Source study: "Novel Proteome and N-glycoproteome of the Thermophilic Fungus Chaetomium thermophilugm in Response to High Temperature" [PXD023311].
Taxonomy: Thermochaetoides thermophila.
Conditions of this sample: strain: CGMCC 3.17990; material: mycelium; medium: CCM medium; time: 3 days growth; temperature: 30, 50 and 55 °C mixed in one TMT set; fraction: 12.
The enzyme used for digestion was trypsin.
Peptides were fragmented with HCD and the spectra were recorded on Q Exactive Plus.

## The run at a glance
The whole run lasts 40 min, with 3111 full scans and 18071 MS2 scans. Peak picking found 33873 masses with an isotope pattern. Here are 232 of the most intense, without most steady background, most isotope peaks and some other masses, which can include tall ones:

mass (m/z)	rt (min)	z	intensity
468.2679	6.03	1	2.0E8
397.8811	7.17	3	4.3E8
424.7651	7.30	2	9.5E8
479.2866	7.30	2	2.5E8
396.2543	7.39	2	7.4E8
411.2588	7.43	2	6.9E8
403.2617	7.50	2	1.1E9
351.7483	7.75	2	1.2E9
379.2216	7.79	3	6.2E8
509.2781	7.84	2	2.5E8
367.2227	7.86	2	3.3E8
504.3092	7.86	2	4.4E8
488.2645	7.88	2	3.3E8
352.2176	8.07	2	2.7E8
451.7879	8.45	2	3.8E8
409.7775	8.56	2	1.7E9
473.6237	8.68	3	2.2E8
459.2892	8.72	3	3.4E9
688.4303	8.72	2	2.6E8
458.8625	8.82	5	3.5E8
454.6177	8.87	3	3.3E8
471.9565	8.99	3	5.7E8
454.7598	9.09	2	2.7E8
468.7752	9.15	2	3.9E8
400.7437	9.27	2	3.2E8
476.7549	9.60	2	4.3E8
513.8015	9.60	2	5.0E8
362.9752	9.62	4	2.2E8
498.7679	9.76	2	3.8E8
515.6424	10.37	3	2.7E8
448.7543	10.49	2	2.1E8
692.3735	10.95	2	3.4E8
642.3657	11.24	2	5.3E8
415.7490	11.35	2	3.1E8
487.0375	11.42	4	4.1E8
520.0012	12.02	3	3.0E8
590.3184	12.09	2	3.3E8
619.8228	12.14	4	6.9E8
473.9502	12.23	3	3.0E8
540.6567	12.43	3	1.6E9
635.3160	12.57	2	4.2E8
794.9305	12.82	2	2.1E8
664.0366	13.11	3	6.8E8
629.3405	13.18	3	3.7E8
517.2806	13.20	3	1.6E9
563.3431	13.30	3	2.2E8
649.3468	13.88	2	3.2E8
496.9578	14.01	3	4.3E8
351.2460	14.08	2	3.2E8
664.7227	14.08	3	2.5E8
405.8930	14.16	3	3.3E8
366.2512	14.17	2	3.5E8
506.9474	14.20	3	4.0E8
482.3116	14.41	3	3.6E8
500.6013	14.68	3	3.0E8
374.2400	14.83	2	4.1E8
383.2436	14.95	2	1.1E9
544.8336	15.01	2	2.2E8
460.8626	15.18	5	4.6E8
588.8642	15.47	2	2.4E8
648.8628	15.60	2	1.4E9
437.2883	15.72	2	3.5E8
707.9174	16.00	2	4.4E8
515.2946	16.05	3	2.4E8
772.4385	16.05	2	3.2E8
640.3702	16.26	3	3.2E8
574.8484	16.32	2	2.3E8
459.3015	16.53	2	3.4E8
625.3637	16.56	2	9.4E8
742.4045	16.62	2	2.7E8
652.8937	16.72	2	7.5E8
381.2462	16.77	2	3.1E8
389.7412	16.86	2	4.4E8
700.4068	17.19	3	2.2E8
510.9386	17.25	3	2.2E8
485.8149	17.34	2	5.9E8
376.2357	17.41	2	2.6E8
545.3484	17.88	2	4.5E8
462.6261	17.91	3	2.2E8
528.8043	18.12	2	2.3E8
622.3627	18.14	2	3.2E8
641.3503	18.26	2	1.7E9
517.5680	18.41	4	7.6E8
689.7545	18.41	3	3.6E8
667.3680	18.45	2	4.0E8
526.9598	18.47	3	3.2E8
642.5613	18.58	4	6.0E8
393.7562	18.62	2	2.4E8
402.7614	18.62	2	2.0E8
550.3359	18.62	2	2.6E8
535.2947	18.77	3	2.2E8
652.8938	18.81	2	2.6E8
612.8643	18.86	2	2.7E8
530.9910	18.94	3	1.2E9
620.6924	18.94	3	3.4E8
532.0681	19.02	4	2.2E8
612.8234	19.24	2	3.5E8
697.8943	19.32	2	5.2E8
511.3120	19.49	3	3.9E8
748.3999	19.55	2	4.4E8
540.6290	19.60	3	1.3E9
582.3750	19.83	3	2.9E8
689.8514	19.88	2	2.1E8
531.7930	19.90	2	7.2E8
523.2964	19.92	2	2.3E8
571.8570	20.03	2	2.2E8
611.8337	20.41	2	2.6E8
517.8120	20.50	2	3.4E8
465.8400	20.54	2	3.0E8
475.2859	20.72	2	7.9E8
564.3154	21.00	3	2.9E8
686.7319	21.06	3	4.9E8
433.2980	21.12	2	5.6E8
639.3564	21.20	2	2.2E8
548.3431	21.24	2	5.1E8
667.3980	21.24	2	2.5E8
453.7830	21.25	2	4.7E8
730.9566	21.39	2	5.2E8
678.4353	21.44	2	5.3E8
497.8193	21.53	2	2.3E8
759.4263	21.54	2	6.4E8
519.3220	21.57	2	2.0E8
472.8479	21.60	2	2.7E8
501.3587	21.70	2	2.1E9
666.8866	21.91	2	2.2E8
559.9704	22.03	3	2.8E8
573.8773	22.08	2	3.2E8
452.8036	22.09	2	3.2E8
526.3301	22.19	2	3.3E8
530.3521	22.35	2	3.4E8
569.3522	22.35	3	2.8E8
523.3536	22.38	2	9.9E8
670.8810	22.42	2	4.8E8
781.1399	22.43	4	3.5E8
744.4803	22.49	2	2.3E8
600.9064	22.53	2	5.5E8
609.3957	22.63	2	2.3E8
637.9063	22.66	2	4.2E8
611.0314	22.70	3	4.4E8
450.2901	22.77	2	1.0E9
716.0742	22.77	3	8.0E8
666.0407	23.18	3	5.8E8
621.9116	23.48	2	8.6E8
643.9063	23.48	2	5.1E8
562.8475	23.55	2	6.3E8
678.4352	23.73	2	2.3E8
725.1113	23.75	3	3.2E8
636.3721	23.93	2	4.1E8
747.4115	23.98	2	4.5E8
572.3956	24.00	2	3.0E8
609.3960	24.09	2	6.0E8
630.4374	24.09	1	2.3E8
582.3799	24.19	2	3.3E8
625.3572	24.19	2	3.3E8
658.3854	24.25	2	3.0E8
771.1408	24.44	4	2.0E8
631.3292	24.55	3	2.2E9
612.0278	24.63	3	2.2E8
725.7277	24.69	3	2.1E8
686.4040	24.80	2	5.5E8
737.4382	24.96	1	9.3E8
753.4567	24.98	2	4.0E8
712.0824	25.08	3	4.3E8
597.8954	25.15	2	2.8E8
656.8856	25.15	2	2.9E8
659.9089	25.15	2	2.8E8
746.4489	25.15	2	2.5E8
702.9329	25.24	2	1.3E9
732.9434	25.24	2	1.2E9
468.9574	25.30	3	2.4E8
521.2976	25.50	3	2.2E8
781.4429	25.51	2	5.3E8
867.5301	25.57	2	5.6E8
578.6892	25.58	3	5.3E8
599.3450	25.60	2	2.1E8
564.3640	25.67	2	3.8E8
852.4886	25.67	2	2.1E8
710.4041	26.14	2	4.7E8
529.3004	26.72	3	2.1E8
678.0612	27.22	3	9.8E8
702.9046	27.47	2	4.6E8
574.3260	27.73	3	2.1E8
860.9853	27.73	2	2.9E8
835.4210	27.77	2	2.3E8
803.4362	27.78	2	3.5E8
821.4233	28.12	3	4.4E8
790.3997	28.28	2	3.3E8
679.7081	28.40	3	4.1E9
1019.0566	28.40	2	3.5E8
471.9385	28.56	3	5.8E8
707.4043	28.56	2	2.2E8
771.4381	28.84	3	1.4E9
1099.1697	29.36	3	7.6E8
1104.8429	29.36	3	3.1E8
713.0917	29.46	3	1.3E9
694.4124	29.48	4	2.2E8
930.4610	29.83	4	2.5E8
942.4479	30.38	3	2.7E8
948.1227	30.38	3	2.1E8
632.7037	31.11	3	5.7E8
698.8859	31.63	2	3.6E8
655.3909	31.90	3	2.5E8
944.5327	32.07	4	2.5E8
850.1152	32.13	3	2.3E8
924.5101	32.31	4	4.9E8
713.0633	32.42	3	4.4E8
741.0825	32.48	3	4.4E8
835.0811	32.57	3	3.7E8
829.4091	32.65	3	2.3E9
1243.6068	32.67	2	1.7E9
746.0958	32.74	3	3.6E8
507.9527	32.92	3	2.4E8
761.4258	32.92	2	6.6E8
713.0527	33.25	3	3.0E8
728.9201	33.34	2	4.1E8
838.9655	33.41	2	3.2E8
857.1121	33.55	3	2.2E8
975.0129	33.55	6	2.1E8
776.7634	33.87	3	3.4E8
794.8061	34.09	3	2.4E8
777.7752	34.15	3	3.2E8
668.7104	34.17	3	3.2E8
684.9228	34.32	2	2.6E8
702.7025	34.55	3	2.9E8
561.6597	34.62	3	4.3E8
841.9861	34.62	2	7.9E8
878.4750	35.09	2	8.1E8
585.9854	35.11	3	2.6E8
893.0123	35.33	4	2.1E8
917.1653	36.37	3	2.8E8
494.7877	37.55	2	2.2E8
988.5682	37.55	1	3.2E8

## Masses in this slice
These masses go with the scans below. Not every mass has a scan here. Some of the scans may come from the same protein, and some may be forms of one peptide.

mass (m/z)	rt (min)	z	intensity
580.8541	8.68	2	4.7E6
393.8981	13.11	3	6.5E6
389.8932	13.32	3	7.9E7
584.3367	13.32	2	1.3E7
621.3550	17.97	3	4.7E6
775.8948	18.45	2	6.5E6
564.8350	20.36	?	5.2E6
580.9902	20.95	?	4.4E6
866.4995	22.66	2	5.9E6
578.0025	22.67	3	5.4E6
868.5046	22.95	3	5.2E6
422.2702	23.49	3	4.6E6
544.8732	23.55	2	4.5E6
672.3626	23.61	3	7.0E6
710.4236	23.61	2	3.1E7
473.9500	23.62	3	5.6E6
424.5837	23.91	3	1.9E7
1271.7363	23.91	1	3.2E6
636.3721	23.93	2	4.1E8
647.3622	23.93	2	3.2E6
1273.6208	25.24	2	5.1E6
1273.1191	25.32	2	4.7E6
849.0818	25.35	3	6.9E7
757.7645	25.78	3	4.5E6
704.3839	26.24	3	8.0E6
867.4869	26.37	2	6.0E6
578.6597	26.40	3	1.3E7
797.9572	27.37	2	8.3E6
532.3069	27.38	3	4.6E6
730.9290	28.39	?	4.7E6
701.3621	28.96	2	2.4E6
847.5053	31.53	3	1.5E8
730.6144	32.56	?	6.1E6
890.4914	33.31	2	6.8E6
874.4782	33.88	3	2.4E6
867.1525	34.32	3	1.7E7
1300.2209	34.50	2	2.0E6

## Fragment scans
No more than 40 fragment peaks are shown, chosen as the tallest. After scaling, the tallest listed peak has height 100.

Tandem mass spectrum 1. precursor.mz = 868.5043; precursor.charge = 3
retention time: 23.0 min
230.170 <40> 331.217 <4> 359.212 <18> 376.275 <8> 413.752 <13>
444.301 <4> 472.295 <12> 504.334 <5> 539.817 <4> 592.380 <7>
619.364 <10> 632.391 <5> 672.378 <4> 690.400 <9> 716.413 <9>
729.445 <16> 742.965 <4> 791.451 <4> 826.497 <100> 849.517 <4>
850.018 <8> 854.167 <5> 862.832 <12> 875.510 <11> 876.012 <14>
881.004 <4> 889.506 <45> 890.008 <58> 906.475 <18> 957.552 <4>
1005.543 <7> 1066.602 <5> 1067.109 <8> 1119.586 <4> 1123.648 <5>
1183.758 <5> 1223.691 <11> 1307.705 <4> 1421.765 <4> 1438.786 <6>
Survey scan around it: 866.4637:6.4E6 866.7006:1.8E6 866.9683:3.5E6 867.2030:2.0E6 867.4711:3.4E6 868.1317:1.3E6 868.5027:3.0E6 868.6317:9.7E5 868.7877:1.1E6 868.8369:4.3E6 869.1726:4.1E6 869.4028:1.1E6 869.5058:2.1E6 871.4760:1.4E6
Annotation: 230.17 = tag ion, 331.22 = a1, 359.21 = b1, 376.28 = y1, 413.75 = y5²⁺, 444.30 = a2, 472.30 = b2, 504.33 = y2, 592.38 = y6²⁺, 619.36 = b3, 632.39 = y3, 690.40 = b4, 729.45 = y4, 742.97 = y9²⁺, 791.45 = b5, 826.50 = y5, 849.52 = y11²⁺, 850.02 = y11²⁺ iso1, 862.83 = precursor-NH3³⁺, 889.51 = b12²⁺, 890.01 = b12²⁺ iso1, 906.48 = b6, 957.55 = y13²⁺, 1005.54 = b7, 1066.60 = y15²⁺, 1067.11 = y15²⁺ iso1, 1119.59 = b8, 1183.76 = y6
Possible peptides:
#1 (+229.16)-EIFATDVNSTLK(+229.16)PPQQK(+229.16): 0.99
From: GYF domain-containing protein (CTHT_0064880, G0SG34, Chaetomium thermophilum)

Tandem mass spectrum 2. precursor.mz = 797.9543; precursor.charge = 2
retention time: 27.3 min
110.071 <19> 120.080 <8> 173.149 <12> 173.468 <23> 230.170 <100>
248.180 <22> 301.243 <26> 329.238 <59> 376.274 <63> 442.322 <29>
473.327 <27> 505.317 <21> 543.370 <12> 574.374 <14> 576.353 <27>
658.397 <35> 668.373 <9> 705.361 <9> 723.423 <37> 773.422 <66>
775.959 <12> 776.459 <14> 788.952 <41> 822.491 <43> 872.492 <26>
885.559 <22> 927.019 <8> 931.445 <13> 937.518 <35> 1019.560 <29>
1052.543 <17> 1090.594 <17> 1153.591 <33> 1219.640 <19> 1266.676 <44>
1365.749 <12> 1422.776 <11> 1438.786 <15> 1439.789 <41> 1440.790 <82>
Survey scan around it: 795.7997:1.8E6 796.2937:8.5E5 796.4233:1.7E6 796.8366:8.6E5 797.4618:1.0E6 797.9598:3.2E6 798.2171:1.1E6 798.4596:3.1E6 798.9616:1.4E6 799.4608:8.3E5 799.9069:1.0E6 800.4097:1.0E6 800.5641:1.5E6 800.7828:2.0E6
Annotation: 120.08 = Imm-F, 230.17 = tag ion, 301.24 = a1, 329.24 = b1, 376.27 = y1, 442.32 = b2, 505.32 = y2, 543.37 = b3, 576.35 = y3, 658.40 = b4, 723.42 = y4, 773.42 = b5, 788.95 = precursor-H2O²⁺, 822.49 = y5, 872.49 = b6, 937.52 = y6, 1019.56 = b7, 1052.54 = y7, 1090.59 = b8, 1153.59 = y8, 1219.64 = b9, 1266.68 = y9
Possible peptides:
#1 (+229.16)-VLTDDVFAEK(+229.16): 0.99
From: Peptidase M20 domain-containing protein 2 (CTHT_0068640, G0SH44, Chaetomium thermophilum)

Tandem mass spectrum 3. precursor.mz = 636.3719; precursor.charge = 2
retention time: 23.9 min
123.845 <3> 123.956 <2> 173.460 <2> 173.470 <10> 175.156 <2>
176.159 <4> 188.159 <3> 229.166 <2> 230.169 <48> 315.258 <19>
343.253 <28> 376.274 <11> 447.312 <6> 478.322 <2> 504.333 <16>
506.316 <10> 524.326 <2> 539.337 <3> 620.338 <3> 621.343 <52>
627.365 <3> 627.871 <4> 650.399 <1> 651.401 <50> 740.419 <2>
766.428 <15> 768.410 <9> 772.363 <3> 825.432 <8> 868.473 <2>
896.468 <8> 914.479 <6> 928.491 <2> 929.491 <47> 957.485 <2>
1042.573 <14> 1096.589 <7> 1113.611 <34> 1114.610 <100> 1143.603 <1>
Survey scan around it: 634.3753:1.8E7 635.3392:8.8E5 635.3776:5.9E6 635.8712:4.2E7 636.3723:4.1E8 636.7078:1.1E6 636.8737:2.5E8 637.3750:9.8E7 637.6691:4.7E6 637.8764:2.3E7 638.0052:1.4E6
Annotation: 230.17 = tag ion, 315.26 = a1, 343.25 = b1, 376.27 = y1, 447.31 = y2, 478.32 = a2, 504.33 = y3, 506.32 = b2, 621.34 = b3, 627.37 = precursor-H2O²⁺, 627.87 = precursor-H2O²⁺ iso1, 651.40 = y4, 740.42 = a4, 766.43 = y5, 768.41 = b4, 825.43 = b5, 868.47 = a6, 896.47 = b6, 929.49 = y6
Possible peptides:
#1 (+229.16)-IYDFGAK(+229.16): 0.99
From: Cellulase (CTHT_0045500, G0S9D9, Chaetomium thermophilum)

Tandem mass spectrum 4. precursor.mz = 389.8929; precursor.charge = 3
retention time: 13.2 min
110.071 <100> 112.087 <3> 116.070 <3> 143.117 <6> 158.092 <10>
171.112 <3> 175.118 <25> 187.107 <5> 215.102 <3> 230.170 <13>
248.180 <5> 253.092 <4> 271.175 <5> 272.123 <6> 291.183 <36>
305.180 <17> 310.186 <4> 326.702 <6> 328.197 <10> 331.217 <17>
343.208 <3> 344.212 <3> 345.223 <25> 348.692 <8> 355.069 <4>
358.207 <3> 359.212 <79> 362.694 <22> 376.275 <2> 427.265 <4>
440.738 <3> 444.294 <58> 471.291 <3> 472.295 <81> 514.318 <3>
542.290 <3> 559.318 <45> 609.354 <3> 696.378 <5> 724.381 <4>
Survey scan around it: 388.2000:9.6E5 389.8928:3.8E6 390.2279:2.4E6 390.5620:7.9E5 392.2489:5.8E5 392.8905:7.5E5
Annotation: 110.07 = Imm-H, 112.09 = Imm-R-NH3, 143.12 = internal GL-CO, 158.09 = y1-NH3, 171.11 = internal GL, 175.12 = y1, 187.11 = internal DV-CO, 215.10 = internal DV, 230.17 = tag ion, 253.09 = internal HD, 271.18 = y2-NH3, 272.12 = internal DVG, 305.18 = b3²⁺, 328.20 = y3-NH3, 331.22 = a1, 345.22 = y3, 348.69 = y6²⁺, 359.21 = b1, 362.69 = b4²⁺, 427.27 = y4-NH3, 440.74 = b6²⁺, 444.29 = y4, 472.30 = b2, 542.29 = y5-NH3, 559.32 = y5, 609.35 = b3, 696.38 = y6, 724.38 = b4
Possible peptides:
#1 (+229.16)-ELHDVGLR: 0.99
From: T-complex protein 1 subunit theta-like protein (CTHT_0026160, G0S6B5, Chaetomium thermophilum)

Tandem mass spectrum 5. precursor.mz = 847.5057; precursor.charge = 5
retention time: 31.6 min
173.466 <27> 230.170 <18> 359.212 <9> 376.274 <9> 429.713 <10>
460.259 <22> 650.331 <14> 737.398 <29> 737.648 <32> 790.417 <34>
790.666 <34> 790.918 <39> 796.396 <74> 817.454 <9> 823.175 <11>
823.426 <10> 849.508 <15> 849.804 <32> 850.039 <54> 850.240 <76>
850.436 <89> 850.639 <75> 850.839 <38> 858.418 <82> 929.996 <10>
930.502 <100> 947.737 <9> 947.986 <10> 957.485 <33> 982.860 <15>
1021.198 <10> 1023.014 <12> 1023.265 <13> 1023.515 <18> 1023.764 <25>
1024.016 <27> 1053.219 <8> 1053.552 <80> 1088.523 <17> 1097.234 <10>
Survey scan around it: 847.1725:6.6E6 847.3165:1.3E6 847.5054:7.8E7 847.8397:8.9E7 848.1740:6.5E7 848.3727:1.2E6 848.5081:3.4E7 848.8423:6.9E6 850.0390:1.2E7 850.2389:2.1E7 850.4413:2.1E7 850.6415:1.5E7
Annotation: no assignments
Possible peptides: no peptide assigned

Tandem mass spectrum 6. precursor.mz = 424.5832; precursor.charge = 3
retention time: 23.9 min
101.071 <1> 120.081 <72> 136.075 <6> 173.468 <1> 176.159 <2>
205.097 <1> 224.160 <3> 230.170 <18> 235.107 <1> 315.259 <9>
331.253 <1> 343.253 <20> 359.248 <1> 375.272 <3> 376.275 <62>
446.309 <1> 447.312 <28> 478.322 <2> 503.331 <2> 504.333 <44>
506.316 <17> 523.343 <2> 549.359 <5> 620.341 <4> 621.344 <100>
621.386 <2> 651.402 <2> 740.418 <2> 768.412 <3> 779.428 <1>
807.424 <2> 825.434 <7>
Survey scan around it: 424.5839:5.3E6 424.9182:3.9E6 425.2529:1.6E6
The same neutral mass as scan 3, at another charge and at about the same time. The peaks in common include that scan's b2, b3, b4, b5, y1, y2, y3 and y4.
Annotation: 120.08 = Imm-F, 136.08 = Imm-Y, 205.10 = internal FG, 224.16 = y2²⁺, 230.17 = tag ion, 315.26 = a1, 343.25 = b1, 359.25 = y1-NH3, 376.28 = y1, 447.31 = y2, 478.32 = a2, 504.33 = y3, 506.32 = b2, 621.34 = b3, 651.40 = y4, 740.42 = a4, 768.41 = b4, 807.42 = b5-H2O, 825.43 = b5
Possible peptides:
#1 (+229.16)-IYDFGAK(+229.16): 0.99
From: Cellulase (CTHT_0045500, G0S9D9, Chaetomium thermophilum)

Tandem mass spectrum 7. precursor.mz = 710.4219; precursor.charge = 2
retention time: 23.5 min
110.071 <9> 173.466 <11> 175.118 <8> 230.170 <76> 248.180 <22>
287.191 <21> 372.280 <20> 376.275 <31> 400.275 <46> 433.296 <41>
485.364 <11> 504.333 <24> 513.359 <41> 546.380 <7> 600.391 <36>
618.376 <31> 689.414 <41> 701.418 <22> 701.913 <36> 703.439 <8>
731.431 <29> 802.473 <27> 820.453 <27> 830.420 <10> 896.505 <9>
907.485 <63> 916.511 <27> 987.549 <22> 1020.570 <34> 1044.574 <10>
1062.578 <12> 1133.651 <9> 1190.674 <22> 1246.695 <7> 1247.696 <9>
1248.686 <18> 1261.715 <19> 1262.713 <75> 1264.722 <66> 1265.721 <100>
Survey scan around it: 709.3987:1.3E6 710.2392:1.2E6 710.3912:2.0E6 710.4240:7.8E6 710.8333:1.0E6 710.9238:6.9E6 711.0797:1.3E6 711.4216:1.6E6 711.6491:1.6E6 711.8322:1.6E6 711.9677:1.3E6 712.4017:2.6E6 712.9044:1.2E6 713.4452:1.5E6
Annotation: 230.17 = tag ion, 287.19 = b1, 372.28 = a2, 376.28 = y1, 400.28 = b2, 433.30 = y2, 485.36 = a3, 504.33 = y3, 513.36 = b3, 600.39 = b4, 618.38 = y4, 689.41 = y5, 701.42 = precursor-H2O²⁺, 701.91 = precursor-NH3²⁺, 703.44 = a5, 731.43 = b5, 802.47 = b6, 820.45 = y6, 907.49 = y7, 916.51 = b7, 987.55 = b8, 1020.57 = y8, 1044.57 = b9, 1133.65 = y9
Possible peptides:
#1 (+229.16)-GLLSMANAGK(+229.16): 0.99
From: Peptidyl-prolyl cis-trans isomerase (CTHT_0027920, G0S7F1, Chaetomium thermophilum)

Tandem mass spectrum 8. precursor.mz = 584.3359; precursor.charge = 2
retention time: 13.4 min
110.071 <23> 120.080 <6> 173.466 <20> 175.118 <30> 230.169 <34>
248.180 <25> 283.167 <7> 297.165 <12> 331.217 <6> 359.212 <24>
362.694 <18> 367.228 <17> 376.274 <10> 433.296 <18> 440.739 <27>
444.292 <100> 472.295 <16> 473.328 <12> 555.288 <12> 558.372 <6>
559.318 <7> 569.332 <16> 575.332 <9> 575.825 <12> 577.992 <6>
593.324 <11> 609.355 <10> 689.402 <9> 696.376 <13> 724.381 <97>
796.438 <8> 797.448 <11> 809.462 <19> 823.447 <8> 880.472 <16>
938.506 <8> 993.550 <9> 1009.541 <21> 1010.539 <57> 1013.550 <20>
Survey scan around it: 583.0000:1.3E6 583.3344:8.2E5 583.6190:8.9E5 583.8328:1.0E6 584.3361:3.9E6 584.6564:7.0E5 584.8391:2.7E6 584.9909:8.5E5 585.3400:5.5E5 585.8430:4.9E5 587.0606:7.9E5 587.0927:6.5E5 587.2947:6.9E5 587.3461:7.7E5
Same neutral mass as scan 4, at another charge and at about the same time. Recurring here: scan 4's b3, b4, b4²⁺, b6²⁺, y1, y4, y5 and y6.
Annotation: 110.07 = Imm-H, 175.12 = y1, 230.17 = tag ion, 331.22 = a1, 359.21 = b1, 362.69 = b4²⁺, 440.74 = b6²⁺, 444.29 = y4, 472.30 = b2, 559.32 = y5, 575.33 = precursor-H2O²⁺, 575.83 = precursor-NH3²⁺, 609.36 = b3, 696.38 = y6, 724.38 = b4, 809.46 = y7, 823.45 = b5, 880.47 = b6, 993.55 = b7
Possible peptides:
#1 (+229.16)-ELHDVGLR: 0.99
From: T-complex protein 1 subunit theta-like protein (CTHT_0026160, G0S6B5, Chaetomium thermophilum)

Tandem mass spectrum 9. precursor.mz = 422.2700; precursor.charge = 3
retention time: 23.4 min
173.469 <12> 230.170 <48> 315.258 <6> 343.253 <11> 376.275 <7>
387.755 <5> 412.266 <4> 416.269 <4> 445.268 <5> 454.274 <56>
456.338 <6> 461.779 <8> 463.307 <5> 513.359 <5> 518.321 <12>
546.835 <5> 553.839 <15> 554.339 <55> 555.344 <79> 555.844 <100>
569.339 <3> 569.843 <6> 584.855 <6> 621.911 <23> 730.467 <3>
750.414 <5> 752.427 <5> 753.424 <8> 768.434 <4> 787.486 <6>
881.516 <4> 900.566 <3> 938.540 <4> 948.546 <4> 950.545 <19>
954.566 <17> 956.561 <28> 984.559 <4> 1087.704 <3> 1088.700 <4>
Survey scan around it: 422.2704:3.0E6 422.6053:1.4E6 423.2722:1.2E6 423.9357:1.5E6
Annotation: no assignments
Possible peptides: none found

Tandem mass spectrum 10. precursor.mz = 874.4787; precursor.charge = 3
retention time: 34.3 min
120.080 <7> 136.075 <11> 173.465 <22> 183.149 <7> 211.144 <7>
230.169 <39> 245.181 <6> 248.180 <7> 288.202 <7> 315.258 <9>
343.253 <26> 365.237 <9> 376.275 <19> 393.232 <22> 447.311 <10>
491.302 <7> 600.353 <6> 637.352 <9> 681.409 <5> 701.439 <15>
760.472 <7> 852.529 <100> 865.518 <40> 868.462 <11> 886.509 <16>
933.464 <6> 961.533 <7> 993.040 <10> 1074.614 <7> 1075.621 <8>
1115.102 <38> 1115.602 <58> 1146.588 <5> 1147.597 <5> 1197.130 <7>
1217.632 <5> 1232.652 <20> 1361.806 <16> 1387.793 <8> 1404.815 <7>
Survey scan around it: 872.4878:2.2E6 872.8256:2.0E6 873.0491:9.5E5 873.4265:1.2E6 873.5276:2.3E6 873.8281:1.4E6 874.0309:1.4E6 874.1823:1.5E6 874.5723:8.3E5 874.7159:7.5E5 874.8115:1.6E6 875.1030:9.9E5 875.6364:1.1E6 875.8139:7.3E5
Annotation: 120.08 = Imm-F, 136.08 = Imm-Y, 230.17 = tag ion, 365.24 = a1, 393.23 = b1, 637.35 = b3, 886.51 = y10, 961.53 = b6, 993.04 = y21²⁺, 1074.61 = b7, 1075.62 = b7 iso1, 1115.10 = y23²⁺, 1115.60 = y23²⁺ iso1
Possible peptides:
#1 (+229.16)-YPFPLNLPIVAGSDGAGTVVAVGR plus a sodium ion in place of a proton (+21.982 Da), site not determined: 0.40
#2 something unlisted: 0.60
From: Alcohol dehydrogenase-like protein (CTHT_0049370, G0SB93, Chaetomium thermophilum), if the peptide is right

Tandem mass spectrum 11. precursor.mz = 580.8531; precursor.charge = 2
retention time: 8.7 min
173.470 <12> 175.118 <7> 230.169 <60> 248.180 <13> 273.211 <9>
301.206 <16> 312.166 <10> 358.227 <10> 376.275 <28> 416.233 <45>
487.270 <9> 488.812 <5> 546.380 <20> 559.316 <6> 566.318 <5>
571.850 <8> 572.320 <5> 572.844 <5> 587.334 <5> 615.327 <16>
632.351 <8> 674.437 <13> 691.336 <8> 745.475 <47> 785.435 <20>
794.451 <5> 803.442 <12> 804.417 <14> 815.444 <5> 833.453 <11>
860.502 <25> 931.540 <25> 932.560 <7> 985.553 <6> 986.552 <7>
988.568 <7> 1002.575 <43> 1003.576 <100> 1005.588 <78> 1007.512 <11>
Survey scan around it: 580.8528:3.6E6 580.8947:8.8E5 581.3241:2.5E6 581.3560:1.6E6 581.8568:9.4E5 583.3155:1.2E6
Annotation: no assignments
Possible peptides: no peptide assigned

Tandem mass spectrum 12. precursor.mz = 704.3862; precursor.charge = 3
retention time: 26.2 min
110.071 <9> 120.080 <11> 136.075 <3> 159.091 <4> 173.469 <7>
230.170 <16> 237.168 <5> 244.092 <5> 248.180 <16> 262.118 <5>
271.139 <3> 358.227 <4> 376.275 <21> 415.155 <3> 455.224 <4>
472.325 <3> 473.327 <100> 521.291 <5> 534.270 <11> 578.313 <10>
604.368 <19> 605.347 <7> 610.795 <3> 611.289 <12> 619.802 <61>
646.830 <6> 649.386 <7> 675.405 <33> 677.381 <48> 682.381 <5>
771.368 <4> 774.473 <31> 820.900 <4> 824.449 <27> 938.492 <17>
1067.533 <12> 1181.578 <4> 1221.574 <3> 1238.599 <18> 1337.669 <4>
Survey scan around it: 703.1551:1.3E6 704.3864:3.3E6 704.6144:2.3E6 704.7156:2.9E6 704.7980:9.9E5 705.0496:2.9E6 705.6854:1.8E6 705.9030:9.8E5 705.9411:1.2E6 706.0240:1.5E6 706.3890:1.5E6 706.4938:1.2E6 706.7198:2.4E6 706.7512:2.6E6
Annotation: 120.08 = Imm-F, 136.08 = Imm-Y, 230.17 = tag ion, 237.17 = y2²⁺, 244.09 = internal NE, 262.12 = internal FN, 271.14 = internal NGV, 358.23 = b1, 376.28 = y1, 415.16 = internal NENG, 473.33 = y2, 521.29 = b2, 578.31 = b3, 604.37 = y3, 649.39 = a4, 675.41 = y4, 677.38 = b4, 774.47 = y5, 824.45 = b5, 938.49 = b6, 1067.53 = b7, 1181.58 = b8, 1221.57 = b9-NH3, 1238.60 = b9, 1337.67 = b10
Possible peptides:
#1 (+229.16)-QYGVFNENGVVAMPK(+229.16): 0.90
From: Alcohol dehydrogenase-like protein (CTHT_0049370, G0SB93, Chaetomium thermophilum)

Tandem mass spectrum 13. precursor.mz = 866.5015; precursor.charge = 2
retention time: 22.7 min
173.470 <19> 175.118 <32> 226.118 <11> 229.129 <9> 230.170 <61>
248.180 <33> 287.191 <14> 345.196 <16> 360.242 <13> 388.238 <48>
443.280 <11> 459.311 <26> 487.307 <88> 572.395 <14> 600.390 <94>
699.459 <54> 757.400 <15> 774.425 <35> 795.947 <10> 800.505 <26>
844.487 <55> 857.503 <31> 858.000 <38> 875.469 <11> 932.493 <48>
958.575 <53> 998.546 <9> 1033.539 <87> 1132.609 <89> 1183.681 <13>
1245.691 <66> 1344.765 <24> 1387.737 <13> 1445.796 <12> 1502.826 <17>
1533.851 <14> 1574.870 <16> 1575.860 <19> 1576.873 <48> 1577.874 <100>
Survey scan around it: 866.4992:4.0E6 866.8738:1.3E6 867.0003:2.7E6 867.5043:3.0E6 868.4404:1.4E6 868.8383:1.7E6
Annotation: 175.12 = y1, 226.12 = internal PAG, 229.13 = y2-NH3, 230.17 = tag ion, 287.19 = b1, 360.24 = a2, 388.24 = b2, 459.31 = a3, 487.31 = b3, 572.40 = a4, 600.39 = b4, 699.46 = b5, 757.40 = y8-NH3, 774.43 = y8, 800.51 = b6, 875.47 = y9, 932.49 = y10, 958.58 = b8, 1033.54 = y11, 1132.61 = y12, 1183.68 = b11, 1245.69 = y13, 1344.77 = y14, 1445.80 = y15
Possible peptides:
#1 (+229.16)-GTVIVTGTPAGVGFAR: 0.99
From: Fumarylacetoacetase-like C-terminal domain-containing protein (CTHT_0034080, G0S640, Chaetomium thermophilum)

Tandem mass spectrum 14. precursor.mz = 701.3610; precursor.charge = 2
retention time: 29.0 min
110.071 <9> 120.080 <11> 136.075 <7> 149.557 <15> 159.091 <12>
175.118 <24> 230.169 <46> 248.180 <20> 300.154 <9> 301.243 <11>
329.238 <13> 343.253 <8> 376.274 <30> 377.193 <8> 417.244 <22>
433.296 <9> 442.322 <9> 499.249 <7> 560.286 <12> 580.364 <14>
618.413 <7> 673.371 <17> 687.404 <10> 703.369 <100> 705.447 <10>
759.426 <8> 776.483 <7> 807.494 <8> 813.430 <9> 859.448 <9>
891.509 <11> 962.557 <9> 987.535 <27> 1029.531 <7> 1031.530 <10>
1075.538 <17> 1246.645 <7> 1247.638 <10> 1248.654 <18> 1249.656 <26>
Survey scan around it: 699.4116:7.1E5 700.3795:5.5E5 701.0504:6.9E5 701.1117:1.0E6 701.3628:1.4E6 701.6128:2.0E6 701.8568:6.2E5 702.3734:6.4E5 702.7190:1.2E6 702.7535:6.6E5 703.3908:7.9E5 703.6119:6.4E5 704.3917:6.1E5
Annotation: no assignments
Possible peptides: not identified

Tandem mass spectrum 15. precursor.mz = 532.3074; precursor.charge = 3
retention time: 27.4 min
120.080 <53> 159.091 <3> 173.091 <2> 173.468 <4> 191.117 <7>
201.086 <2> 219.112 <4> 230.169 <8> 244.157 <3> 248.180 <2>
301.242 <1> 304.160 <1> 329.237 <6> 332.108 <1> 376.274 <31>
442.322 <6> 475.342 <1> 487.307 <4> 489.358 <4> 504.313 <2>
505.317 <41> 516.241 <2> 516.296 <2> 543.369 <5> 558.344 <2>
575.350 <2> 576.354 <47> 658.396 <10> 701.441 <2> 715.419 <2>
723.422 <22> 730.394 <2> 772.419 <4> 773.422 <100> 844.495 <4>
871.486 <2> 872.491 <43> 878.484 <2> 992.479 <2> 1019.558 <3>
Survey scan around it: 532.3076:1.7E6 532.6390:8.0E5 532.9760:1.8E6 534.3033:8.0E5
The same neutral mass as scan 2, in a different charge state and at about the same time. Shared peaks include scan 2's b4, b5, b6, b7, y1, y2, y3 and y4.
Annotation: 120.08 = Imm-F, 173.09 = internal AE-CO, 191.12 = internal FA-CO, 201.09 = internal AE, 219.11 = internal FA, 230.17 = tag ion, 244.16 = y2-H2O²⁺, 301.24 = a1, 329.24 = b1, 332.11 = internal TDD, 376.27 = y1, 442.32 = b2, 487.31 = y2-H2O, 505.32 = y2, 543.37 = b3, 558.34 = y3-H2O, 576.35 = y3, 658.40 = b4, 723.42 = y4, 773.42 = b5, 844.50 = a6, 872.49 = b6, 1019.56 = b7
Possible peptides:
#1 (+229.16)-VLTDDVFAEK(+229.16): 0.99
From: Peptidase M20 domain-containing protein 2 (CTHT_0068640, G0SH44, Chaetomium thermophilum)

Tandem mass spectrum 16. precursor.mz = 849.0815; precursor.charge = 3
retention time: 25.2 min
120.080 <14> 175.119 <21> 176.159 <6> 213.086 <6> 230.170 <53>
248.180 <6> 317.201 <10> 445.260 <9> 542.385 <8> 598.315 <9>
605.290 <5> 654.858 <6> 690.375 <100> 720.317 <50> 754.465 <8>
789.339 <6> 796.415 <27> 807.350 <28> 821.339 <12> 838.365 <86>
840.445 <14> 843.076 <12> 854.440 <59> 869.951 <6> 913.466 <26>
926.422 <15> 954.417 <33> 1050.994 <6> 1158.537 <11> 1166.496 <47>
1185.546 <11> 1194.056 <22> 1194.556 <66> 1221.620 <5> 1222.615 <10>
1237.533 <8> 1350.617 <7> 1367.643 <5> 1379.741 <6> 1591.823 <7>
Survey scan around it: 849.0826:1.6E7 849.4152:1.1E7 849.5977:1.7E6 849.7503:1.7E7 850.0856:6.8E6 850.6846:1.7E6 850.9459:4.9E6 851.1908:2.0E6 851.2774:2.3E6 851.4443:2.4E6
Annotation: 120.08 = Imm-F, 175.12 = y1, 213.09 = internal PD, 230.17 = tag ion, 317.20 = b1, 445.26 = b2, 542.39 = internal ALK(+229.16), 598.32 = y7²⁺, 605.29 = b3, 654.86 = y8²⁺, 690.38 = y9²⁺, 720.32 = b4, 754.47 = internal PDALK(+229.16), 789.34 = b5-H2O, 796.42 = y11²⁺, 807.35 = b5, 821.34 = y6-NH3, 838.37 = y6, 843.08 = precursor-H2O³⁺, 854.44 = b11²⁺, 869.95 = y12²⁺, 913.47 = y13²⁺, 926.42 = a6, 954.42 = b6, 1050.99 = y15²⁺, 1166.50 = b8, 1237.53 = b9, 1350.62 = b10, 1379.74 = y9, 1591.82 = y11
Possible peptides:
#1 (+229.16)-SQC(+57.02)DSFPDALK(+229.16)PGC(+57.02)YWR: 0.99
From: Cellulase (CTHT_0045500, G0S9D9, Chaetomium thermophilum)

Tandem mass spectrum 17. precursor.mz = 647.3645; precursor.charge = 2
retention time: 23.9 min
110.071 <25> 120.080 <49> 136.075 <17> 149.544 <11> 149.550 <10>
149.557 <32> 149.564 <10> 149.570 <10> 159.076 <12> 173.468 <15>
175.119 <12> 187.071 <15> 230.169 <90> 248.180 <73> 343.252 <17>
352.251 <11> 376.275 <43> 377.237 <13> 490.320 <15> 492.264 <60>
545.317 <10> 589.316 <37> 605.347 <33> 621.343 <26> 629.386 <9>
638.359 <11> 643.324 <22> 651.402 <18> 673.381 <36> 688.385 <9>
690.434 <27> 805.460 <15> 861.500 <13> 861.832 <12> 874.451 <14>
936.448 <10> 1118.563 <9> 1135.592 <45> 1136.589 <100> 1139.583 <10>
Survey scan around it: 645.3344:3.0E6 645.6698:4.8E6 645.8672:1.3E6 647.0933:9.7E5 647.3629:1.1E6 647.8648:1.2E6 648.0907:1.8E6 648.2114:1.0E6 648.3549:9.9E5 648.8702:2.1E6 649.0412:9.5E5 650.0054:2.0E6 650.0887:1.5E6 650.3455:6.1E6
Annotation: 120.08 = Imm-F, 136.08 = Imm-Y, 230.17 = tag ion, 343.25 = b1, 376.28 = y1, 638.36 = precursor-H2O²⁺, 643.32 = b3, 651.40 = y4
Possible peptides:
#1 (+229.16)-IYDFGAK(+229.16) plus a sodium ion in place of a proton (+21.982 Da), site not determined: 0.25
#2 something unlisted: 0.75
From: Cellulase (CTHT_0045500, G0S9D9, Chaetomium thermophilum), if the peptide is right

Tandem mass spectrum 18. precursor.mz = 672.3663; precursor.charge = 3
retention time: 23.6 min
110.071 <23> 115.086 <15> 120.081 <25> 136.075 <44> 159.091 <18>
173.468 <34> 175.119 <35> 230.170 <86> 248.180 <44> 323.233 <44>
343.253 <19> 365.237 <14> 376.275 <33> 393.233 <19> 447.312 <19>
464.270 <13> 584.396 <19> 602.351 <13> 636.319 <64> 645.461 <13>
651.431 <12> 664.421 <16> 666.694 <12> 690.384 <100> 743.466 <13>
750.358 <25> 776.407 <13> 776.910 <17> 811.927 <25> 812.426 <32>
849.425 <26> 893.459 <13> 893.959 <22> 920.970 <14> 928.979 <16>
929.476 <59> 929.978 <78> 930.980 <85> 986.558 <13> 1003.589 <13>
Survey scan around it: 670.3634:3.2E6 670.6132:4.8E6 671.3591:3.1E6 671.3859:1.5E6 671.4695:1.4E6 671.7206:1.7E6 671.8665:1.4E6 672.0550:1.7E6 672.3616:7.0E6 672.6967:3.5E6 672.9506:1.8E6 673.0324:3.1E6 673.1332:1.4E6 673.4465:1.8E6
Annotation: 136.08 = Imm-Y, 159.09 = Imm-W, 175.12 = y1, 230.17 = tag ion, 323.23 = y3²⁺, 365.24 = a1, 393.23 = b1, 464.27 = b2, 636.32 = b4, 645.46 = y3, 690.38 = y10²⁺, 743.47 = y4-NH3, 750.36 = b6, 776.41 = y12²⁺, 776.91 = y12²⁺ iso1, 811.93 = y13²⁺, 812.43 = y13²⁺ iso1, 849.43 = b7, 986.56 = y6-NH3, 1003.59 = y6
Possible peptides:
#1 (+229.16)-YAGN(+0.98)GGVYGWDLK(+229.16)R: 0.90
From: Dolichol-phosphate mannosyltransferase subunit 1 (CTHT_0030470, G0S3S5, Chaetomium thermophilum)

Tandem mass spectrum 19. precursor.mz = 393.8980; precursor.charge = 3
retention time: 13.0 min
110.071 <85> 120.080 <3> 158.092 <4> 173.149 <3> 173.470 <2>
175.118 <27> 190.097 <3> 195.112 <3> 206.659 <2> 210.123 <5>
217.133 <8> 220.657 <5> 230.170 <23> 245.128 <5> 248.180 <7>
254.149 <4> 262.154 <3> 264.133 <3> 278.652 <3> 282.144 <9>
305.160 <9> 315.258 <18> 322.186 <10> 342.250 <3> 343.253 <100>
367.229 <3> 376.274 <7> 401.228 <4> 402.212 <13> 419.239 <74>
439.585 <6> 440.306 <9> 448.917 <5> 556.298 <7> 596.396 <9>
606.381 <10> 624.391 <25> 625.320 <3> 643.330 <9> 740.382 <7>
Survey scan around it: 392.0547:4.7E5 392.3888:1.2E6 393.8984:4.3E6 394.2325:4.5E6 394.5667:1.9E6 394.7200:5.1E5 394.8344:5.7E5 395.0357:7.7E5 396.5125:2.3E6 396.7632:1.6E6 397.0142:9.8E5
Annotation: 110.07 = Imm-H, 120.08 = Imm-F, 158.09 = y1-NH3, 175.12 = y1, 195.11 = internal PP, 210.12 = y3²⁺, 217.13 = internal PF-CO, 230.17 = tag ion, 245.13 = internal PF, 264.13 = internal PPS-H2O, 278.65 = y4²⁺, 282.14 = internal PPS, 305.16 = y2-NH3, 315.26 = a1, 322.19 = y2, 343.25 = b1, 401.23 = y3-H2O, 402.21 = y3-NH3, 419.24 = y3, 440.31 = b2, 556.30 = y4, 596.40 = a4, 606.38 = b4-H2O, 624.39 = b4, 625.32 = y5-H2O, 643.33 = y5, 740.38 = y6
Possible peptides:
#1 (+229.16)-LPPSHPFR: 0.99
From: Uncharacterized protein (CTHT_0073750, G0SHX9, Chaetomium thermophilum)

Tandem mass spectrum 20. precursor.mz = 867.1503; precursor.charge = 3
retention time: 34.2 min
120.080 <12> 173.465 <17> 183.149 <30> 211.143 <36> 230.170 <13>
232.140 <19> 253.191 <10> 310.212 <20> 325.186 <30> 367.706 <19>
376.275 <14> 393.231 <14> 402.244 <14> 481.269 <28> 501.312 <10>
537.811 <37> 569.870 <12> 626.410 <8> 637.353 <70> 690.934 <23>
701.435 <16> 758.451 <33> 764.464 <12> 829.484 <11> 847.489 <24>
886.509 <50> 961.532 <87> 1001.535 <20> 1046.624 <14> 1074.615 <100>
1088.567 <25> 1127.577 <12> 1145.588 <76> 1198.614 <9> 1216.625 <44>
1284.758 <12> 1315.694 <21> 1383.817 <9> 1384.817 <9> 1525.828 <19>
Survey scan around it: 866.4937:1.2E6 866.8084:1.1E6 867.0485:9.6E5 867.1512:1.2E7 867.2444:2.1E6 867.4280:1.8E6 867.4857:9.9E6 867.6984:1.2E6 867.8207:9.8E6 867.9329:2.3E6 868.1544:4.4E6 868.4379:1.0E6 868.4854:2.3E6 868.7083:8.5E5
Annotation: 120.08 = Imm-F, 183.15 = internal PL-CO, 211.14 = internal PL, 230.17 = tag ion, 232.14 = y2, 310.21 = internal PIV, 325.19 = internal PLN, 393.23 = b1, 402.24 = y4, 501.31 = y5, 637.35 = b3, 701.44 = y7, 758.45 = y8, 829.48 = y9, 847.49 = b5, 886.51 = y10, 961.53 = b6, 1001.54 = y11, 1046.62 = a7, 1074.62 = b7, 1088.57 = y12, 1127.58 = y13-H2O, 1145.59 = y13, 1198.61 = y14-H2O, 1216.63 = y14, 1284.76 = b9, 1315.69 = y15, 1383.82 = b10, 1384.82 = b10 iso1, 1525.83 = y17
Possible peptides:
#1 (+229.16)-YPFPLNLPIVAGSDGAGTVVAVGR: 0.99
From: Alcohol dehydrogenase-like protein (CTHT_0049370, G0SB93, Chaetomium thermophilum)

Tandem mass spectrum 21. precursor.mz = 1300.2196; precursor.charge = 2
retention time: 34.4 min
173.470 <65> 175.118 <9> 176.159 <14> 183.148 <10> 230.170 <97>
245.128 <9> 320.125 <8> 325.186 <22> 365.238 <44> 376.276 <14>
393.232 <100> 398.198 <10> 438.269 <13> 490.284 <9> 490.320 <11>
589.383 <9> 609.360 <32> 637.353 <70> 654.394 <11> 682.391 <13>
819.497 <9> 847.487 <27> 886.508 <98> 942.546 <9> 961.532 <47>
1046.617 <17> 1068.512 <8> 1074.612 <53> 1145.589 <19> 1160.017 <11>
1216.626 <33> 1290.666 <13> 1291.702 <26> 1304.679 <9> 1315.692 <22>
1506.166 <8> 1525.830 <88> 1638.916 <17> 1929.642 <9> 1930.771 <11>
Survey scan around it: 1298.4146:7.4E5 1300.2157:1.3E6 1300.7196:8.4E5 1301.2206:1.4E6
Same neutral mass as scan 20, at another charge and at about the same time. Shared peaks include scan 20's b5, b6, b7, y10, y13, y14, y15 and y17.
Annotation: 175.12 = y1, 230.17 = tag ion, 245.13 = internal PF, 325.19 = internal PLN, 365.24 = a1, 393.23 = b1, 438.27 = internal PLNL, 490.28 = b2, 609.36 = a3, 637.35 = b3, 682.39 = internal PFPLNL, 819.50 = a5, 847.49 = b5, 886.51 = y10, 961.53 = b6, 1046.62 = a7, 1074.61 = b7, 1145.59 = y13, 1216.63 = y14, 1291.70 = precursor-NH3²⁺, 1315.69 = y15, 1525.83 = y17, 1638.92 = y18
Possible peptides:
#1 (+229.16)-YPFPLNLPIVAGSDGAGTVVAVGR: 0.90
From: Alcohol dehydrogenase-like protein (CTHT_0049370, G0SB93, Chaetomium thermophilum)

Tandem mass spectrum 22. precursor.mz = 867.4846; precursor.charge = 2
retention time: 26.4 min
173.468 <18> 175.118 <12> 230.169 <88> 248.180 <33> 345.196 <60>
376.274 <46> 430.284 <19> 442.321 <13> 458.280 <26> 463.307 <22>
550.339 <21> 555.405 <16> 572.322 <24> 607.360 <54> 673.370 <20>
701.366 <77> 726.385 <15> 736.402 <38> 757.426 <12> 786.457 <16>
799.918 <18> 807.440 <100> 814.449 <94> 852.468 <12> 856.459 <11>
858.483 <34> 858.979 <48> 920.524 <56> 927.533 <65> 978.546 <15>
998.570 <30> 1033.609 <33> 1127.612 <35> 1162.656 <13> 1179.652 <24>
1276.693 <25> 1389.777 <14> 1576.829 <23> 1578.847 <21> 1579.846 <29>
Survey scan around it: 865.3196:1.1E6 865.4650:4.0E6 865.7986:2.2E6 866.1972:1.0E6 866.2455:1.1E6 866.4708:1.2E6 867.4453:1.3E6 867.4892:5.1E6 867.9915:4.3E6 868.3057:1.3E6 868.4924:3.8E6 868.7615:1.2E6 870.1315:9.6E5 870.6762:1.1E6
Annotation: 230.17 = tag ion, 345.20 = b1, 376.27 = y1, 430.28 = a2, 458.28 = b2, 463.31 = y2, 550.34 = y3, 572.32 = b3, 607.36 = y4, 673.37 = a4, 701.37 = b4, 736.40 = y5, 786.46 = a5, 807.44 = y6, 814.45 = b5, 858.48 = precursor-H2O²⁺, 858.98 = precursor-NH3²⁺, 920.52 = y7, 927.53 = b6, 998.57 = b7, 1033.61 = y8, 1127.61 = b8, 1162.66 = y9, 1276.69 = y10, 1389.78 = y11
Possible peptides:
#1 (+229.16)-DINQ(+0.98)LIAEGSSK(+229.16): 0.98
From: 60S acidic ribosomal protein P2-like protein (CTHT_0009060, G0S079, Chaetomium thermophilum)

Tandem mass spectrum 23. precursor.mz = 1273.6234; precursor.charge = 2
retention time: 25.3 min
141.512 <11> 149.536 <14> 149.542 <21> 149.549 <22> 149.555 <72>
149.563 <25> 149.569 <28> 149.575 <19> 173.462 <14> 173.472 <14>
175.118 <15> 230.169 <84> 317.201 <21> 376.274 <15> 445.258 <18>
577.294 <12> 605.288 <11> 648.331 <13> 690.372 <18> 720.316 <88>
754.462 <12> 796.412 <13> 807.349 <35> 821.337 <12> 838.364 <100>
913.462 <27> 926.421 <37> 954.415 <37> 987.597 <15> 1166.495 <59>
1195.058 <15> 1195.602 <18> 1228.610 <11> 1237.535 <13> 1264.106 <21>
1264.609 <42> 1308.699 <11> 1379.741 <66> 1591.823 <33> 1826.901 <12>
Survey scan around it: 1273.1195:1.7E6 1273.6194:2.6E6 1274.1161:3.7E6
Annotation: 175.12 = y1, 230.17 = tag ion, 317.20 = b1, 445.26 = b2, 577.29 = a3, 605.29 = b3, 690.37 = y9²⁺, 720.32 = b4, 754.46 = internal PDALK(+229.16), 796.41 = y11²⁺, 807.35 = b5, 821.34 = y6-NH3, 838.36 = y6, 913.46 = y13²⁺, 926.42 = a6, 954.42 = b6, 1166.50 = b8, 1237.54 = b9, 1264.11 = precursor-H2O²⁺, 1264.61 = precursor-NH3²⁺, 1308.70 = y8, 1379.74 = y9, 1591.82 = y11
Possible peptides:
#1 (+229.16)-SQC(+57.02)DSFPDALK(+229.16)PGC(+57.02)YWR at M+1: 0.99
From: Cellulase (CTHT_0045500, G0S9D9, Chaetomium thermophilum)

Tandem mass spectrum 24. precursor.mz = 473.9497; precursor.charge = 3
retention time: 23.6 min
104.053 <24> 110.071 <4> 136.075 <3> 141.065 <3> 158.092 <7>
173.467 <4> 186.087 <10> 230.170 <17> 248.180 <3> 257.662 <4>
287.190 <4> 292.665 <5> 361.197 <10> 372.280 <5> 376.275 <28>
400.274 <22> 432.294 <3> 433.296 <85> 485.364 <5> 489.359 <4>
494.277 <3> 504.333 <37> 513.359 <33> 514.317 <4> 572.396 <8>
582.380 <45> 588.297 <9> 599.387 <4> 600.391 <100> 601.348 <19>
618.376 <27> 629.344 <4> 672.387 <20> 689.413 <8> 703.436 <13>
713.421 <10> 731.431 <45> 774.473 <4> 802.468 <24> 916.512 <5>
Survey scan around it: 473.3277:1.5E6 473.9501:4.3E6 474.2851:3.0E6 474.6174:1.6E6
Same neutral mass as scan 7, in a different charge state and at about the same time. The peaks in common include that scan's b5, b6, b7, y1, y2, y3, y4 and y5.
Annotation: 104.05 = Imm-M, 158.09 = internal AN-CO, 186.09 = internal AN, 230.17 = tag ion, 287.19 = b1, 372.28 = a2, 376.28 = y1, 400.27 = b2, 433.30 = y2, 485.36 = a3, 504.33 = y3, 513.36 = b3, 572.40 = a4, 582.38 = b4-H2O, 600.39 = b4, 601.35 = y4-NH3, 618.38 = y4, 672.39 = y5-NH3, 689.41 = y5, 703.44 = a5, 713.42 = b5-H2O, 731.43 = b5, 774.47 = a6, 802.47 = b6, 916.51 = b7
Possible peptides:
#1 (+229.16)-GLLSMANAGK(+229.16): 0.99
From: Peptidyl-prolyl cis-trans isomerase (CTHT_0027920, G0S7F1, Chaetomium thermophilum)

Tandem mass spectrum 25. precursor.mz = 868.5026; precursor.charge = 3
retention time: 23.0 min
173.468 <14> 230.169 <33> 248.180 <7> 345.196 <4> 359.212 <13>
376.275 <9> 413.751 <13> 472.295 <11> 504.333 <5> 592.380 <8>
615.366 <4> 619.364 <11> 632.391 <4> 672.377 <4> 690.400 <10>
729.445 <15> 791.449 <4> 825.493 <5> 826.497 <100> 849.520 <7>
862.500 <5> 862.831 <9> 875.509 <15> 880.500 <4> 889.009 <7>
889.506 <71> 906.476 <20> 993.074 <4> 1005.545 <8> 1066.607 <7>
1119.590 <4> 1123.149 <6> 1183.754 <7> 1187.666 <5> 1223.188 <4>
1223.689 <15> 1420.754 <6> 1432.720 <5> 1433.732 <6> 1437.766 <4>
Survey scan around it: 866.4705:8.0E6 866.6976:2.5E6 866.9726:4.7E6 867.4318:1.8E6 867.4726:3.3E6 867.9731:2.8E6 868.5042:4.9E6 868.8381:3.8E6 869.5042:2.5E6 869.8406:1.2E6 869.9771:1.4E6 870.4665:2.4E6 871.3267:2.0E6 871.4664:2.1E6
Same precursor as scan 1 and at about the same time. Shared peaks include that scan's y3, y4, y5, y5²⁺, y6, y6²⁺, y11²⁺ and y15²⁺.
Annotation: 230.17 = tag ion, 359.21 = b1, 376.28 = y1, 413.75 = y5²⁺, 472.30 = b2, 504.33 = y2, 592.38 = y6²⁺, 615.37 = y3-NH3, 619.36 = b3, 632.39 = y3, 690.40 = b4, 729.45 = y4, 791.45 = b5, 826.50 = y5, 849.52 = y11²⁺, 862.50 = precursor-H2O³⁺, 862.83 = precursor-NH3³⁺, 880.50 = b12-H2O²⁺, 889.51 = b12²⁺, 906.48 = b6, 993.07 = y14²⁺, 1005.55 = b7, 1066.61 = y15²⁺, 1119.59 = b8, 1123.15 = y16²⁺, 1183.75 = y6, 1420.75 = b11
Possible peptides:
#1 (+229.16)-EIFATDVNSTLK(+229.16)PPQQK(+229.16): 0.99
From: GYF domain-containing protein (CTHT_0064880, G0SG34, Chaetomium thermophilum)

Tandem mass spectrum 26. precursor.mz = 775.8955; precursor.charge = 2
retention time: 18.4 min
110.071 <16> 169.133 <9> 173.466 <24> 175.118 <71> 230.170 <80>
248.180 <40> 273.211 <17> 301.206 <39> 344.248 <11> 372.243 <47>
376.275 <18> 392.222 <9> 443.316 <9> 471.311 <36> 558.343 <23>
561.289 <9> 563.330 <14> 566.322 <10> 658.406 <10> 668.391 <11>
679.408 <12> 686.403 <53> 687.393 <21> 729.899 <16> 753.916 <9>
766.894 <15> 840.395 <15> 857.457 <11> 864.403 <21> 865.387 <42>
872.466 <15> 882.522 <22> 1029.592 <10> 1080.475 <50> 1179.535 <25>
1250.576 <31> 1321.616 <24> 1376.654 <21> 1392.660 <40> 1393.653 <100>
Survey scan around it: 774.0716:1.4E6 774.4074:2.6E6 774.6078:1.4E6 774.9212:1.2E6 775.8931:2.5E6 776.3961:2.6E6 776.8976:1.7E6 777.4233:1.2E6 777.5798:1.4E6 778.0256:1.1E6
Annotation: no assignments
Possible peptides: no confident match

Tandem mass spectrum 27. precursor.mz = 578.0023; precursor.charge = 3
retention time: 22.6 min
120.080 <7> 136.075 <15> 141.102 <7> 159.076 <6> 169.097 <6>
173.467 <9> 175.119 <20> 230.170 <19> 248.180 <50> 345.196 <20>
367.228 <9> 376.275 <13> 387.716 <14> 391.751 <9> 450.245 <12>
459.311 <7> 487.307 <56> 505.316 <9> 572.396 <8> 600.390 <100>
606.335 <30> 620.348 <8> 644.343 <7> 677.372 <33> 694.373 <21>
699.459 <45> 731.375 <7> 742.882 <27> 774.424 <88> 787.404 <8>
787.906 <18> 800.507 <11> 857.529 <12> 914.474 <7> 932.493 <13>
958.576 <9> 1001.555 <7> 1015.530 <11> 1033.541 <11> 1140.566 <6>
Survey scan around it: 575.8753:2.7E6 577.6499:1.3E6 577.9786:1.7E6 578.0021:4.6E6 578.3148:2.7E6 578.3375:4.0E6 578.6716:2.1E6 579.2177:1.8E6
The same neutral mass as scan 13, at another charge and at about the same time. Recurring here: that scan's b4, b5, b6, b8, y1, y8, y10 and y11.
Annotation: 120.08 = Imm-F, 141.10 = internal PA-CO, 159.08 = internal TG, 169.10 = internal PA, 175.12 = y1, 230.17 = tag ion, 387.72 = y8²⁺, 450.25 = y4, 459.31 = a3, 487.31 = b3, 572.40 = a4, 600.39 = b4, 606.34 = y6, 677.37 = y7, 699.46 = b5, 774.42 = y8, 800.51 = b6, 857.53 = b7, 914.47 = y10-H2O, 932.49 = y10, 958.58 = b8, 1015.53 = y11-H2O, 1033.54 = y11
Possible peptides:
#1 (+229.16)-GTVIVTGTPAGVGFAR: 0.99
From: Fumarylacetoacetase-like C-terminal domain-containing protein (CTHT_0034080, G0S640, Chaetomium thermophilum)

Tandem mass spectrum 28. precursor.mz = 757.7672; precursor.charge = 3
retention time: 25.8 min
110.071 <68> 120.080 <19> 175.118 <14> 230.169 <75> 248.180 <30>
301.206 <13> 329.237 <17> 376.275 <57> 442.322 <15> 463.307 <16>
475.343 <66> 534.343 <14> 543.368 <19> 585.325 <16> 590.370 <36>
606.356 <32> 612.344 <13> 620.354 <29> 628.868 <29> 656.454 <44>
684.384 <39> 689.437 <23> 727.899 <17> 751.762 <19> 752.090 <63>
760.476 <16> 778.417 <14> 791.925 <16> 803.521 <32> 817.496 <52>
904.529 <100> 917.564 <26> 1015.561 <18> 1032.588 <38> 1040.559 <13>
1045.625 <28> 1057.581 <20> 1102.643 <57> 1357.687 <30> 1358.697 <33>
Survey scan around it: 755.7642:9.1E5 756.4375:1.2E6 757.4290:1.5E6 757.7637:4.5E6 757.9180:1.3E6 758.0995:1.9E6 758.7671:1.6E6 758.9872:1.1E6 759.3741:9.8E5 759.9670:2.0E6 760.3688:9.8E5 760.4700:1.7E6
Annotation: 110.07 = Imm-H, 120.08 = Imm-F, 230.17 = tag ion, 329.24 = b1, 376.28 = y1, 442.32 = b2, 475.34 = y2, 543.37 = b3, 585.33 = y9²⁺, 590.37 = y3, 620.35 = b9²⁺, 656.45 = b4, 684.38 = b10²⁺, 689.44 = y4, 727.90 = b11²⁺, 751.76 = precursor-H2O³⁺, 752.09 = precursor-NH3³⁺, 760.48 = y5, 791.93 = b13²⁺, 803.52 = b5, 817.50 = y6, 904.53 = y7, 917.56 = b6, 1015.56 = y8-NH3, 1032.59 = y8, 1045.63 = b7, 1102.64 = b8
Possible peptides:
#1 (+229.16)-VLTLFNQGHQSGAVDVK(+229.16): 0.99
From: Alcohol dehydrogenase-like protein (CTHT_0049370, G0SB93, Chaetomium thermophilum)

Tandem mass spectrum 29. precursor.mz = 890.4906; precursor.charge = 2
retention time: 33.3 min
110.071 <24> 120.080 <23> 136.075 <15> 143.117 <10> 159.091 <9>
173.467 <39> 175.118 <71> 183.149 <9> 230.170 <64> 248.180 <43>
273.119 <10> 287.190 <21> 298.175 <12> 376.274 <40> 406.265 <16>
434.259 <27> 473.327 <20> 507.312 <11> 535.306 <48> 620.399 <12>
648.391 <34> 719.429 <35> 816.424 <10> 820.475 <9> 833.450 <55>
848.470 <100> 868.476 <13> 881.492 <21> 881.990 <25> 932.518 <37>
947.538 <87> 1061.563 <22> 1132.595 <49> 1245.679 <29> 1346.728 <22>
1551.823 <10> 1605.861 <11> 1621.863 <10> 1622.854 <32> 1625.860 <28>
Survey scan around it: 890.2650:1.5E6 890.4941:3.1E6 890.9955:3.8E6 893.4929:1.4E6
Annotation: 120.08 = Imm-F, 175.12 = y1, 230.17 = tag ion, 273.12 = y2-NH3, 287.19 = b1, 298.18 = internal PIS, 406.27 = a2, 434.26 = b2, 507.31 = a3, 535.31 = b3, 620.40 = a4, 648.39 = b4, 719.43 = b5, 816.42 = y7-NH3, 820.48 = a6, 833.45 = y7, 848.47 = b6, 881.49 = precursor-H2O²⁺, 881.99 = precursor-H2O²⁺ iso1, 932.52 = y8, 947.54 = b7, 1061.56 = y9, 1132.60 = y10, 1245.68 = y11, 1346.73 = y12, 1605.86 = b13
Possible peptides:
#1 (+229.16)-GFTIAEVPISFVDR: 0.99
From: Dolichol-phosphate mannosyltransferase subunit 1 (CTHT_0030470, G0S3S5, Chaetomium thermophilum)

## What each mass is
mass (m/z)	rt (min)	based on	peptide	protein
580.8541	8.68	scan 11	unknown	-
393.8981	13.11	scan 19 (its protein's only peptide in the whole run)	(+229.16)-LPPSHPFR	Uncharacterized protein (G0SHX9) (rests on one peptide)
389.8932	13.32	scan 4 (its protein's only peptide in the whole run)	(+229.16)-ELHDVGLR	T-complex protein 1 subunit theta-like protein (G0S6B5) (rests on one peptide)
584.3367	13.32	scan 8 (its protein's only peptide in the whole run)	(+229.16)-ELHDVGLR	T-complex protein 1 subunit theta-like protein (G0S6B5) (rests on one peptide)
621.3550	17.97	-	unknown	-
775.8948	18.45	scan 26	unknown	-
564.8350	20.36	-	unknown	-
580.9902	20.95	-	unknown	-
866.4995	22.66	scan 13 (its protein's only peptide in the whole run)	(+229.16)-GTVIVTGTPAGVGFAR	Fumarylacetoacetase-like C-terminal domain-containing protein (G0S640) (rests on one peptide)
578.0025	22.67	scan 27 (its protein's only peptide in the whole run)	(+229.16)-GTVIVTGTPAGVGFAR	Fumarylacetoacetase-like C-terminal domain-containing protein (G0S640) (rests on one peptide)
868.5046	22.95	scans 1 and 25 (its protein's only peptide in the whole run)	(+229.16)-EIFATDVNSTLK(+229.16)PPQQK(+229.16)	GYF domain-containing protein (G0SG34) (rests on one peptide)
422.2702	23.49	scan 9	unknown	-
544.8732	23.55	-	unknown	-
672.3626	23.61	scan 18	(+229.16)-YAGN(+0.98)GGVYGWDLK(+229.16)R	Dolichol-phosphate mannosyltransferase subunit 1 (G0S3S5)
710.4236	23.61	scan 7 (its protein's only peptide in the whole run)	(+229.16)-GLLSMANAGK(+229.16)	Peptidyl-prolyl cis-trans isomerase (G0S7F1) (rests on one peptide)
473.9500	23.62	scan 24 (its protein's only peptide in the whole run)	(+229.16)-GLLSMANAGK(+229.16)	Peptidyl-prolyl cis-trans isomerase (G0S7F1) (rests on one peptide)
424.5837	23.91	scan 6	(+229.16)-IYDFGAK(+229.16)	Cellulase (G0S9D9)
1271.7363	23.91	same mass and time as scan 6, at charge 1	(+229.16)-IYDFGAK(+229.16)	Cellulase (G0S9D9)
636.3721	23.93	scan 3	(+229.16)-IYDFGAK(+229.16)	Cellulase (G0S9D9)
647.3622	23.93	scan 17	(+229.16)-IYDFGAK(+229.16) with a sodium ion in place of a proton (+21.982 Da); the site is not settled (only a guess)	Cellulase (G0S9D9), if the peptide is right
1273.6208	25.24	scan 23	(+229.16)-SQC(+57.02)DSFPDALK(+229.16)PGC(+57.02)YWR at M+1	Cellulase (G0S9D9)
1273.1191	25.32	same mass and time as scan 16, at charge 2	(+229.16)-SQC(+57.02)DSFPDALK(+229.16)PGC(+57.02)YWR	Cellulase (G0S9D9)
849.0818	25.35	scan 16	(+229.16)-SQC(+57.02)DSFPDALK(+229.16)PGC(+57.02)YWR	Cellulase (G0S9D9)
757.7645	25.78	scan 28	(+229.16)-VLTLFNQGHQSGAVDVK(+229.16)	Alcohol dehydrogenase-like protein (G0SB93)
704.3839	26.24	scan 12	(+229.16)-QYGVFNENGVVAMPK(+229.16)	Alcohol dehydrogenase-like protein (G0SB93)
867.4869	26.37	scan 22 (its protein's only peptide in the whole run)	(+229.16)-DINQ(+0.98)LIAEGSSK(+229.16)	60S acidic ribosomal protein P2-like protein (G0S079) (rests on one peptide)
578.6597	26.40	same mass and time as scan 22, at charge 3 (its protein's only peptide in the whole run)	(+229.16)-DINQ(+0.98)LIAEGSSK(+229.16)	60S acidic ribosomal protein P2-like protein (G0S079) (rests on one peptide)
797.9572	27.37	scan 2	(+229.16)-VLTDDVFAEK(+229.16)	Peptidase M20 domain-containing protein 2 (G0SH44)
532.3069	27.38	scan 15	(+229.16)-VLTDDVFAEK(+229.16)	Peptidase M20 domain-containing protein 2 (G0SH44)
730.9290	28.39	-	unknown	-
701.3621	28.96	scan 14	unknown	-
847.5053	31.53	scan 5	unknown	-
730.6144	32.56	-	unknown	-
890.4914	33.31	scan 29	(+229.16)-GFTIAEVPISFVDR	Dolichol-phosphate mannosyltransferase subunit 1 (G0S3S5)
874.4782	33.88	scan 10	(+229.16)-YPFPLNLPIVAGSDGAGTVVAVGR and a sodium ion in place of a proton (+21.982 Da), position not fixed by the fragments (only a guess)	Alcohol dehydrogenase-like protein (G0SB93), if the peptide is right
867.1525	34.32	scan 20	(+229.16)-YPFPLNLPIVAGSDGAGTVVAVGR	Alcohol dehydrogenase-like protein (G0SB93)
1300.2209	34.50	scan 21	(+229.16)-YPFPLNLPIVAGSDGAGTVVAVGR	Alcohol dehydrogenase-like protein (G0SB93)

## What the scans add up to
- Scans 3, 6, 16 and 23: 2 peptides of Cellulase (CTHT_0045500, G0S9D9, Chaetomium thermophilum). These scans cover residues 59-65 and 174-190 of its 314 residues. Scan 17 may belong here too.
- Scans 12, 20, 21 and 28: 3 peptides of Alcohol dehydrogenase-like protein (CTHT_0049370, G0SB93, Chaetomium thermophilum). These scans cover residues 58-81, 92-108 and 124-138 of its 346 residues. Scan 10 may belong here too.
- Scans 18 and 29: 2 peptides of Dolichol-phosphate mannosyltransferase subunit 1 (CTHT_0030470, G0S3S5, Chaetomium thermophilum). These scans cover residues 133-146 and 206-219 of its 245 residues.